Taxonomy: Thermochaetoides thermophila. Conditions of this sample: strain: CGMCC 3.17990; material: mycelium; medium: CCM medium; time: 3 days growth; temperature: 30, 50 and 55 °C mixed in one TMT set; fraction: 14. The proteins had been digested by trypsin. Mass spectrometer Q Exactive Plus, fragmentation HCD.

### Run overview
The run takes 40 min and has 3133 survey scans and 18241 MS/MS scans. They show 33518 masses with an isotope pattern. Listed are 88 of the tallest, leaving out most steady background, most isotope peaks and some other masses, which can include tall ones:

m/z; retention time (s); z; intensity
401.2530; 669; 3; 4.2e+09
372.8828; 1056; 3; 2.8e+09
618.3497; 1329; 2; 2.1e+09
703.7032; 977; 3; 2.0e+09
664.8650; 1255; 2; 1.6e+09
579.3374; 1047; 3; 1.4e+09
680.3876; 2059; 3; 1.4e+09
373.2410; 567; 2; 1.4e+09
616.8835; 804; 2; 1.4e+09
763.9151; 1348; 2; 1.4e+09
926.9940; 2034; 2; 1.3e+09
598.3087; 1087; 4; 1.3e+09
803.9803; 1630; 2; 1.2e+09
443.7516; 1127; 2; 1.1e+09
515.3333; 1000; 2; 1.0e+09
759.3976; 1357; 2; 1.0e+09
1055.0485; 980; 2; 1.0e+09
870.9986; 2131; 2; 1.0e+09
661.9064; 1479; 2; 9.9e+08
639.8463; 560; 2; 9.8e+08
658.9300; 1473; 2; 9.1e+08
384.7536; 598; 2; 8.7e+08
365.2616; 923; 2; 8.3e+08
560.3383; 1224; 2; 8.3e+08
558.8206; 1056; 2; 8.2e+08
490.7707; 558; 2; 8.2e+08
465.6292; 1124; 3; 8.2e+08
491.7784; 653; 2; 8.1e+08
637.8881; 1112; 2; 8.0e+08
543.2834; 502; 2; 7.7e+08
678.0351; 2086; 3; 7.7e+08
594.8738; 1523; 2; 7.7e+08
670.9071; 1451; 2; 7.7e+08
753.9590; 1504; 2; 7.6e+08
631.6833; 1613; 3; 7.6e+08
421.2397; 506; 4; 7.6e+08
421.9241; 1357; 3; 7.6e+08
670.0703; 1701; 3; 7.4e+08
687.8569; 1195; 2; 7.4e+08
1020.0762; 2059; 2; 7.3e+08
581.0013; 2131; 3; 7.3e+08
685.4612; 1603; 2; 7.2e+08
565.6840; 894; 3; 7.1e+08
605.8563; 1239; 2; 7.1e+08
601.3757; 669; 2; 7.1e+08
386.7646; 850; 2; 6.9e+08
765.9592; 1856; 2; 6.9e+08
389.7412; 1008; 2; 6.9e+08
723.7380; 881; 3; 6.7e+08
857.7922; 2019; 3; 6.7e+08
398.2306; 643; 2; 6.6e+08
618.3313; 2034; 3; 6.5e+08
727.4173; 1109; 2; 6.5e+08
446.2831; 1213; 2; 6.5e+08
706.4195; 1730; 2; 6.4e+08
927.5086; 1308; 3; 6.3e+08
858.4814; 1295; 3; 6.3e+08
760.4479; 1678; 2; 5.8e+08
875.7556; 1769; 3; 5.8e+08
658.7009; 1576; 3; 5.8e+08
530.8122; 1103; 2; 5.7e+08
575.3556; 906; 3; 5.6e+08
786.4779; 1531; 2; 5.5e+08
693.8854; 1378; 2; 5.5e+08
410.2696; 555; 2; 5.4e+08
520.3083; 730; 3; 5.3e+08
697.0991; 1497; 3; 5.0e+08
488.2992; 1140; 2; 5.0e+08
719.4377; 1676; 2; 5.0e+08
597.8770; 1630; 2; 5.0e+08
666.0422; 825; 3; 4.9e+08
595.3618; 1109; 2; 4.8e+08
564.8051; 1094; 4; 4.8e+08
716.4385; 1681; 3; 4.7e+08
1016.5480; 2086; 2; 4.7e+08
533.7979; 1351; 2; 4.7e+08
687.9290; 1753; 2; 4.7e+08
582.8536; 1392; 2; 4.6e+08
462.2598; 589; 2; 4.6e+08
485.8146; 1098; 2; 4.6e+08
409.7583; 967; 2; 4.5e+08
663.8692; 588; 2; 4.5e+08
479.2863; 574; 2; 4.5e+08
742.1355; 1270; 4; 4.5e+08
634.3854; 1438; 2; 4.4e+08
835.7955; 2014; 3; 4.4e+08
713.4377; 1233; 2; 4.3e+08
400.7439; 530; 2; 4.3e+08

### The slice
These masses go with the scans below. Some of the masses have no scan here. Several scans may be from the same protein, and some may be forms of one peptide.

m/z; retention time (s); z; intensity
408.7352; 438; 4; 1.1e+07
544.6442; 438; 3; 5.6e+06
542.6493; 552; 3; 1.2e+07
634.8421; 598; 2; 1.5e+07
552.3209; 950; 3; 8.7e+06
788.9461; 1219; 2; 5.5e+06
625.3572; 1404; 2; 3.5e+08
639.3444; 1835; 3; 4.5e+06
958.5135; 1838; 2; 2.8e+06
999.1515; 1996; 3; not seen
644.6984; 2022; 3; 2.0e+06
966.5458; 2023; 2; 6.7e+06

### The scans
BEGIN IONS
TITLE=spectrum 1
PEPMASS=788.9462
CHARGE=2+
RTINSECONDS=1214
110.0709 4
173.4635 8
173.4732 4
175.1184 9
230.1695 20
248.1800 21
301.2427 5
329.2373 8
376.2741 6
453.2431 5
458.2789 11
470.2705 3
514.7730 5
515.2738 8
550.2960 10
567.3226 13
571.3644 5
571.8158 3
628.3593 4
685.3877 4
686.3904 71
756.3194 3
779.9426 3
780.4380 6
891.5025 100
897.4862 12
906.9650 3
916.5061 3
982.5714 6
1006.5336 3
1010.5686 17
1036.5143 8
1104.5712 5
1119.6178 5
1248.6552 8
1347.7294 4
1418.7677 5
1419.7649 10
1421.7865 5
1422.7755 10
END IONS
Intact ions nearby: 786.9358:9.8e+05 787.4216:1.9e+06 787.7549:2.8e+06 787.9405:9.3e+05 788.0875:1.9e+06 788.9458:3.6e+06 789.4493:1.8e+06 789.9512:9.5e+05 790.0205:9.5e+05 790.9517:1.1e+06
Assignment: [TMT6plex]-VELDPNLPPPTR (confidence 99%)
Peak identities:
175.1184,y1+
470.2705,y4+
567.3226,y5+
891.5025,y8+
1006.5336,y9+
1119.6178,y10+
1248.6552,y11+
329.2373,b1+
458.2789,b2+
571.3644,b3+
686.3904,b4+
897.4862,b6+
1010.5686,b7+
453.2431,y4-NH3+
550.2960,y5-NH3+
301.2427,a1+
982.5714,a7+
779.9426,prec-H2O++
780.4380,prec-NH3++
230.1695,intact tag

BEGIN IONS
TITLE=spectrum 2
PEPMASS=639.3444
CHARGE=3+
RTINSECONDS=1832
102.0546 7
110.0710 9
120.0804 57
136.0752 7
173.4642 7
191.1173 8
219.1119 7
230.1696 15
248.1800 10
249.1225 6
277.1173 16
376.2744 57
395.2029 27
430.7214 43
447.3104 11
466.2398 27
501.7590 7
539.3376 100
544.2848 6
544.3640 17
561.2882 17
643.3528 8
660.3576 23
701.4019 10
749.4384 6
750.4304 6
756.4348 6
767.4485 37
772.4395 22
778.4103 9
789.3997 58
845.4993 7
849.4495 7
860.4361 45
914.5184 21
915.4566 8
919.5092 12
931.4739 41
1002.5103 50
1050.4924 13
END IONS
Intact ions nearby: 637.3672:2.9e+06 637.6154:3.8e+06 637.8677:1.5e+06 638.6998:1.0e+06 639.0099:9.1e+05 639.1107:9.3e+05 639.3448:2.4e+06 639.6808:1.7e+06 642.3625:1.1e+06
Assignment: [TMT6plex]-AMEVEAAAFEVYK[TMT6plex] (confidence 99%)
Peak identities:
376.2744,y1+
539.3376,y2+
767.4485,y4+
914.5184,y5+
561.2882,b3+
660.3576,b4+
789.3997,b5+
860.4361,b6+
931.4739,b7+
1002.5103,b8+
749.4384,y4-H2O+
191.1173,internal AF-CO
219.1119,internal AF
249.1225,internal FE-CO
277.1173,internal FE
102.0546,immonium E
120.0804,immonium F
136.0752,immonium Y
230.1696,intact tag

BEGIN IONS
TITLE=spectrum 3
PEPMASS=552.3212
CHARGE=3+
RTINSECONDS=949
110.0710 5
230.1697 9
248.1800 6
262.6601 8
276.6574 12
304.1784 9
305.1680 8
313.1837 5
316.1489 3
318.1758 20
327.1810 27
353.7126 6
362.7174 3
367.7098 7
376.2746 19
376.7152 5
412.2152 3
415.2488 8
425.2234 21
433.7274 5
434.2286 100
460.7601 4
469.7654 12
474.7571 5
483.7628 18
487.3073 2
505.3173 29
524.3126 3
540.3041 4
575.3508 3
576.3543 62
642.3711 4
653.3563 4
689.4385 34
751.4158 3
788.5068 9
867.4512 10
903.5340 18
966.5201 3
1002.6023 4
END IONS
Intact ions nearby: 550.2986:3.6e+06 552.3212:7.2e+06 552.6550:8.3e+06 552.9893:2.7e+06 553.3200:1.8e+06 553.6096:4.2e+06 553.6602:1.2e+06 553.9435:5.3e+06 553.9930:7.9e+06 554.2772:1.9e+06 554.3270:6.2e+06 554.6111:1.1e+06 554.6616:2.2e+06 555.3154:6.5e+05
Assignment: [TMT6plex]-GQHTVDVLAEK[TMT6plex] (confidence 99%)
Peak identities:
376.2746,y1+
505.3173,y2+
576.3543,y3+
689.4385,y4+
788.5068,y5+
903.5340,y6+
1002.6023,y7+
415.2488,b2+
276.6574,b3++
653.3563,b4+
327.1810,b4++
376.7152,b5++
867.4512,b6+
434.2286,b6++
966.5201,b7+
483.7628,b7++
540.3041,b8++
487.3073,y2-H2O+
318.1758,b4-H2O++
367.7098,b5-H2O++
425.2234,b6-H2O++
474.7571,b7-H2O++
524.3126,a3+
316.1489,internal TVD
110.0710,immonium H
230.1697,intact tag

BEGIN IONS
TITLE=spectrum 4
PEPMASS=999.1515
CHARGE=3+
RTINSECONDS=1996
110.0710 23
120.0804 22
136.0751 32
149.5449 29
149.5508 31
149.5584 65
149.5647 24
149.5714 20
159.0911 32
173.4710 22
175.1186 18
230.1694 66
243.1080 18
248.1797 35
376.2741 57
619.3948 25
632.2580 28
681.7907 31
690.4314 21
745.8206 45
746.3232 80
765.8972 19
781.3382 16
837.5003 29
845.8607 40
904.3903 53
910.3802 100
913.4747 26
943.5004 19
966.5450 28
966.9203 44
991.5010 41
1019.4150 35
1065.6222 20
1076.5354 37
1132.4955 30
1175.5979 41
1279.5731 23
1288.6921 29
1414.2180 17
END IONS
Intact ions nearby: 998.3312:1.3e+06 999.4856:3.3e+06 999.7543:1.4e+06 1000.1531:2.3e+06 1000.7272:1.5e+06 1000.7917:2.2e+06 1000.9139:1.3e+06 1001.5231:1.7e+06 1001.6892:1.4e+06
Assignment: [TMT6plex]-LGPQQC[Carbamidomethyl]YVLNQWFLDGTPC[Carbamidomethyl]EAGGR (confidence 90%)
Peak identities:
175.1186,y1+
746.3232,y7+
904.3903,y9+
1019.4150,y10+
1132.4955,y11+
1279.5731,y12+
913.4747,b6+
1076.5354,b7+
1175.5979,b8+
1288.6921,b9+
845.8607,y15-NH3++
120.0804,immonium F
136.0751,immonium Y
159.0911,immonium W
230.1694,intact tag

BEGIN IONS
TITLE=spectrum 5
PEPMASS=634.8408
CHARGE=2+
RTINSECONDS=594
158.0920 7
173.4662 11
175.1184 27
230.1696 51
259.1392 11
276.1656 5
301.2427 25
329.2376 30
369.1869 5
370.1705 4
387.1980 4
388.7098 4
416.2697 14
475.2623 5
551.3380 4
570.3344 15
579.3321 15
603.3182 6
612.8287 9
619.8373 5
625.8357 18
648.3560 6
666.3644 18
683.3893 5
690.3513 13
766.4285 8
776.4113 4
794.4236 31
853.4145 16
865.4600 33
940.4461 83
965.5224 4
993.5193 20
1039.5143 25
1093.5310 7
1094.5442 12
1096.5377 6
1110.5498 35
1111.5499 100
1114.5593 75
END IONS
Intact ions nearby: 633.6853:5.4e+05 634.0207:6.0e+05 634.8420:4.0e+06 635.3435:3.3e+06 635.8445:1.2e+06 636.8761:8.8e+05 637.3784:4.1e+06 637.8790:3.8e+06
Assignment: [TMT6plex]-VSYSQAQTR (confidence 99%)
Peak identities:
175.1184,y1+
276.1656,y2+
475.2623,y4+
603.3182,y5+
690.3513,y6+
853.4145,y7+
940.4461,y8+
329.2376,b1+
416.2697,b2+
579.3321,b3+
666.3644,b4+
794.4236,b5+
865.4600,b6+
993.5193,b7+
158.0920,y1-NH3+
259.1392,y2-NH3+
387.1980,y3-NH3+
648.3560,b4-H2O+
776.4113,b5-H2O+
301.2427,a1+
551.3380,a3+
766.4285,a5+
965.5224,a7+
625.8357,prec-H2O++
230.1696,intact tag

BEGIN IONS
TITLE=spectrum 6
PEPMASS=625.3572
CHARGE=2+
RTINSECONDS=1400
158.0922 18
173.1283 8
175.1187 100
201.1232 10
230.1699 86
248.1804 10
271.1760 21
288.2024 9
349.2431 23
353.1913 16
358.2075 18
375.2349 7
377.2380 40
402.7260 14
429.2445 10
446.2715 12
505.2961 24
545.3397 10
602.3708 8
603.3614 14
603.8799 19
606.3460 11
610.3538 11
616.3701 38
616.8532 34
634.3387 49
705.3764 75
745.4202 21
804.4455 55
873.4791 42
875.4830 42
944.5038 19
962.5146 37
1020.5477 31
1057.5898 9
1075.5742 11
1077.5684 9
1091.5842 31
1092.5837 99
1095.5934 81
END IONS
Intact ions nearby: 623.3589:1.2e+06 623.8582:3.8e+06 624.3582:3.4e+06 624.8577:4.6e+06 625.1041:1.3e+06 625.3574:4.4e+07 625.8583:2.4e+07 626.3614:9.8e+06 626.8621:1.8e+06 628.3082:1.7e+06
Assignment: [TMT6plex]-FQEAVASLR (confidence 99%)
Peak identities:
175.1187,y1+
288.2024,y2+
375.2349,y3+
446.2715,y4+
545.3397,y5+
745.4202,y7+
873.4791,y8+
377.2380,b1+
505.2961,b2+
634.3387,b3+
705.3764,b4+
804.4455,b5+
875.4830,b6+
962.5146,b7+
158.0922,y1-NH3+
271.1760,y2-NH3+
358.2075,y3-NH3+
429.2445,y4-NH3+
944.5038,b7-H2O+
1057.5898,b8-H2O+
349.2431,a1+
606.3460,a3+
173.1283,internal SL-CO
201.1232,internal SL
230.1699,intact tag

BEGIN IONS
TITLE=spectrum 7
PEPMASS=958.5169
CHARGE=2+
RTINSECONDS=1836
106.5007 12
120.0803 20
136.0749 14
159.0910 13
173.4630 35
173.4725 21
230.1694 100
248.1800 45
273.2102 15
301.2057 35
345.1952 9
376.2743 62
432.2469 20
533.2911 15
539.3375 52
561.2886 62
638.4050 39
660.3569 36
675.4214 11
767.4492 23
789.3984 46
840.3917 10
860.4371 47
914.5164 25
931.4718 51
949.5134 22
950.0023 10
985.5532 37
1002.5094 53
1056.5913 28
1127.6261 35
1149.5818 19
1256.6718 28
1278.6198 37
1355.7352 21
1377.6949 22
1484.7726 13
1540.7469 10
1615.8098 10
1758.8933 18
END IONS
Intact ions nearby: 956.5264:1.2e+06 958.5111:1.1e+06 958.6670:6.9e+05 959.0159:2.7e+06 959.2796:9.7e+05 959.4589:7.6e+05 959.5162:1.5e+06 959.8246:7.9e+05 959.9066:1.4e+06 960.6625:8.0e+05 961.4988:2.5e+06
Same neutral mass as scan 2, in a different charge state and at about the same time. Shared peaks include that scan's b5+, b6+, b7+, b8+, y1+, y2+, y4+ and y5+.
Assignment: [TMT6plex]-AMEVEAAAFEVYK[TMT6plex] (confidence 99%)
Peak identities:
376.2743,y1+
539.3375,y2+
638.4050,y3+
767.4492,y4+
914.5164,y5+
985.5532,y6+
1056.5913,y7+
1127.6261,y8+
1256.6718,y9+
1355.7352,y10+
1484.7726,y11+
1615.8098,y12+
301.2057,b1+
432.2469,b2+
561.2886,b3+
660.3569,b4+
789.3984,b5+
860.4371,b6+
931.4718,b7+
1002.5094,b8+
1149.5818,b9+
1278.6198,b10+
1377.6949,b11+
1540.7469,b12+
273.2102,a1+
533.2911,a3+
949.5134,prec-H2O++
950.0023,prec-NH3++
120.0803,immonium F
136.0749,immonium Y
230.1694,intact tag

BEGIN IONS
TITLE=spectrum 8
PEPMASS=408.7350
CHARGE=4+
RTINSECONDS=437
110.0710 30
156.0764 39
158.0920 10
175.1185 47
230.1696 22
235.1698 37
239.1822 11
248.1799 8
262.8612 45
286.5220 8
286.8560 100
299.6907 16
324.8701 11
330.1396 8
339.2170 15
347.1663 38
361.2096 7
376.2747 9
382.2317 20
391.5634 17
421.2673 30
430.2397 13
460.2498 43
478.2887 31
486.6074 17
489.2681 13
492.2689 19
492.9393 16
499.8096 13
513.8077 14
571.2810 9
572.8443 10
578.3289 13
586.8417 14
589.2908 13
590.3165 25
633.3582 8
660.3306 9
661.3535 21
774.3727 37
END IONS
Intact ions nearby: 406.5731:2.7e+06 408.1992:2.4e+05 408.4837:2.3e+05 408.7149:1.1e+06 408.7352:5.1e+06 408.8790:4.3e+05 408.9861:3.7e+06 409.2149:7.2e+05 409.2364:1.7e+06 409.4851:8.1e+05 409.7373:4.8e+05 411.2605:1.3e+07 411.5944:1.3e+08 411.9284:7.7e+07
Assignment: [TMT6plex]-RK[TMT6plex]DNAELGDR (confidence 99%)
Peak identities:
175.1185,y1+
347.1663,y3+
460.2498,y4+
589.2908,y5+
660.3306,y6+
774.3727,y7+
286.8560,b3+++
324.8701,b4+++
586.8417,b6++
391.5634,b6+++
486.6074,b9+++
158.0920,y1-NH3+
330.1396,y3-NH3+
571.2810,y5-H2O+
421.2673,b3-NH3++
478.2887,b4-NH3++
513.8077,b5-NH3++
578.3289,b6-NH3++
230.1696,intact tag

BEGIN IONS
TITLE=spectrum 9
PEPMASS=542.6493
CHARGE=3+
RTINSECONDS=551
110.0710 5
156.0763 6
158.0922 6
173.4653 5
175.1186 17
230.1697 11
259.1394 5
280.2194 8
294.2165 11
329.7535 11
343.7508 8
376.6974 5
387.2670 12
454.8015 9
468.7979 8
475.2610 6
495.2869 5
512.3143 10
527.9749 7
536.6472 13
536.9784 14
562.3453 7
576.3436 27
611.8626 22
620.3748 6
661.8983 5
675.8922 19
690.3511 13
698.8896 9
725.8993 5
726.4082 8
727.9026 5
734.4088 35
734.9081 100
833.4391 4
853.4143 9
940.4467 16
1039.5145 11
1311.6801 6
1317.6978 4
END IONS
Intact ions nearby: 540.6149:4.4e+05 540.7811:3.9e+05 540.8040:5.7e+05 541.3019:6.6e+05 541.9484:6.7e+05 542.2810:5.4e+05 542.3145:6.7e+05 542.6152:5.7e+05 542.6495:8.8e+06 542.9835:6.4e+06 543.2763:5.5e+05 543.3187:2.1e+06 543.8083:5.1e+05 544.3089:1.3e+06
Relative to scan 5, the neutral mass is about 357.26 Da heavier. The peaks in common include scan 5's y1+, y4+, y6+, y7+ and y8+.
Assignment: [TMT6plex]-K[TMT6plex]VSYSQAQTR (confidence 99%)
Peak identities:
175.1186,y1+
475.2610,y4+
690.3511,y6+
853.4143,y7+
940.4467,y8+
1039.5145,y9+
294.2165,b1++
343.7508,b2++
387.2670,b3++
468.7979,b4++
512.3143,b5++
576.3436,b6++
611.8626,b7++
675.8922,b8++
726.4082,b9++
158.0922,y1-NH3+
259.1394,y2-NH3+
536.6472,prec-H2O+++
536.9784,prec-NH3+++
230.1697,intact tag

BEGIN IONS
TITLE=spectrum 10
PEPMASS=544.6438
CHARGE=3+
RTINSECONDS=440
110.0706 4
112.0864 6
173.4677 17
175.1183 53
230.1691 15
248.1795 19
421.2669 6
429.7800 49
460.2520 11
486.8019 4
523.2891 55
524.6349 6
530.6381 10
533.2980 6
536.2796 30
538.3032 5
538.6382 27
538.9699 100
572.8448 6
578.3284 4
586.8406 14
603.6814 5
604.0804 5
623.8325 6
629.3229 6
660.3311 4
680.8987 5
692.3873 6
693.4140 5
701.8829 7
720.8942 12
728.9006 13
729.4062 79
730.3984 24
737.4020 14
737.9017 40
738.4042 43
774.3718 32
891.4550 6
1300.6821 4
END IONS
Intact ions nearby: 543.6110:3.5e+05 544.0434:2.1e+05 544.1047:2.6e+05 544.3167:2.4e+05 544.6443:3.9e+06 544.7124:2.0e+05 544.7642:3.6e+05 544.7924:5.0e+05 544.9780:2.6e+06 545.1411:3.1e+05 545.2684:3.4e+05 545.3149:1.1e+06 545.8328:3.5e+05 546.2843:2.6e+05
Same neutral mass as scan 8, at another charge and at about the same time. Shared peaks include that scan's b6++, y1+, y4+, y6+ and y7+.
Assignment: [TMT6plex]-RK[TMT6plex]DNAELGDR (confidence 99%)
Peak identities:
175.1183,y1+
460.2520,y4+
660.3311,y6+
774.3718,y7+
623.8325,y9++
429.7800,b3++
486.8019,b4++
586.8406,b6++
729.4062,b9++
421.2669,b3-NH3++
578.3284,b6-NH3++
720.8942,b9-NH3++
538.6382,prec-H2O+++
538.9699,prec-NH3+++
112.0864,immonium R-NH3
230.1691,intact tag

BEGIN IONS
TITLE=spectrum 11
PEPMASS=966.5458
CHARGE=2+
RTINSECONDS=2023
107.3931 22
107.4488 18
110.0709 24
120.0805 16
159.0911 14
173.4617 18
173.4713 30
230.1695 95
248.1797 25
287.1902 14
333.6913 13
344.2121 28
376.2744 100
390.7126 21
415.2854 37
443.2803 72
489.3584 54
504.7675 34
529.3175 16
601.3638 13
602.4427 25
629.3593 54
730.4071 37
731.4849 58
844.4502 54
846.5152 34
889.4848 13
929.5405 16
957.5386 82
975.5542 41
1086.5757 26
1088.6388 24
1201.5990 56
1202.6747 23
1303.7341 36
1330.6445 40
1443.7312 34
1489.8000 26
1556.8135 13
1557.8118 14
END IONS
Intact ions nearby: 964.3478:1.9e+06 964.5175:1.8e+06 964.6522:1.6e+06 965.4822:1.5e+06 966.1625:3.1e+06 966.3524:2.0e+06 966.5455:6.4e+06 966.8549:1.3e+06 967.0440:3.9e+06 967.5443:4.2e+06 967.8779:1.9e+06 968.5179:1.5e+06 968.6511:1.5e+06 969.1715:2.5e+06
Assignment: [TMT6plex]-GGVWTNIEDEILK[TMT6plex] (confidence 99%)
Peak identities:
376.2744,y1+
489.3584,y2+
602.4427,y3+
731.4849,y4+
846.5152,y5+
975.5542,y6+
1088.6388,y7+
1202.6747,y8+
1303.7341,y9+
1489.8000,y10+
287.1902,b1+
344.2121,b2+
443.2803,b3+
629.3593,b4+
730.4071,b5+
844.4502,b6+
957.5386,b7+
1086.5757,b8+
1201.5990,b9+
1330.6445,b10+
1443.7312,b11+
1556.8135,b12+
415.2854,a3+
601.3638,a4+
929.5405,a7+
159.0911,immonium W
230.1695,intact tag
1557.8118,b12+ isotope

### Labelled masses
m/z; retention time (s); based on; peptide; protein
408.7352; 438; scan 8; [TMT6plex]-RK[TMT6plex]DNAELGDR; Putative transcription elongation factor (G0SF55)
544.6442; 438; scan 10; [TMT6plex]-RK[TMT6plex]DNAELGDR; Putative transcription elongation factor (G0SF55)
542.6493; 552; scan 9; [TMT6plex]-K[TMT6plex]VSYSQAQTR; Putative transcription elongation factor (G0SF55)
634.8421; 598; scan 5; [TMT6plex]-VSYSQAQTR; Putative transcription elongation factor (G0SF55)
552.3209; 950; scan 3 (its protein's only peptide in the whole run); [TMT6plex]-GQHTVDVLAEK[TMT6plex]; Arylsulfatase (G0SAT2) (rests on one peptide)
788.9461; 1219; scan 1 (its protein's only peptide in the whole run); [TMT6plex]-VELDPNLPPPTR; Oligosaccharyltransferase subunit-like protein (G0SCA6) (rests on one peptide)
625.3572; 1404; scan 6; [TMT6plex]-FQEAVASLR; Isocitrate dehydrogenase [NAD] subunit 1, mitochondrial (G0SC38)
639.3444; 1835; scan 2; [TMT6plex]-AMEVEAAAFEVYK[TMT6plex]; Putative transcription elongation factor (G0SF55)
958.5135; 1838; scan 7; [TMT6plex]-AMEVEAAAFEVYK[TMT6plex]; Putative transcription elongation factor (G0SF55)
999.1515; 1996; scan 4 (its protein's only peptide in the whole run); [TMT6plex]-LGPQQC[Carbamidomethyl]YVLNQWFLDGTPC[Carbamidomethyl]EAGGR; Disintegrin and metalloproteinase domain-containing protein B (G0RZW0) (rests on one peptide)
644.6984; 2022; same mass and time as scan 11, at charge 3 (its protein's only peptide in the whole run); [TMT6plex]-GGVWTNIEDEILK[TMT6plex]; Putative pre-mRNA splicing protein (G0S8A6) (rests on one peptide)
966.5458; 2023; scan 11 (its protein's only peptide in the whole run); [TMT6plex]-GGVWTNIEDEILK[TMT6plex]; Putative pre-mRNA splicing protein (G0S8A6) (rests on one peptide)

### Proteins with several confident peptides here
- Scans 2, 5, 7, 8, 9 and 10: 4 peptides of Putative transcription elongation factor (CTHT_0060860, G0SF55, Chaetomium thermophilum). These scans cover residues 171-183, 202-211 and 272-281 of its 303 residues.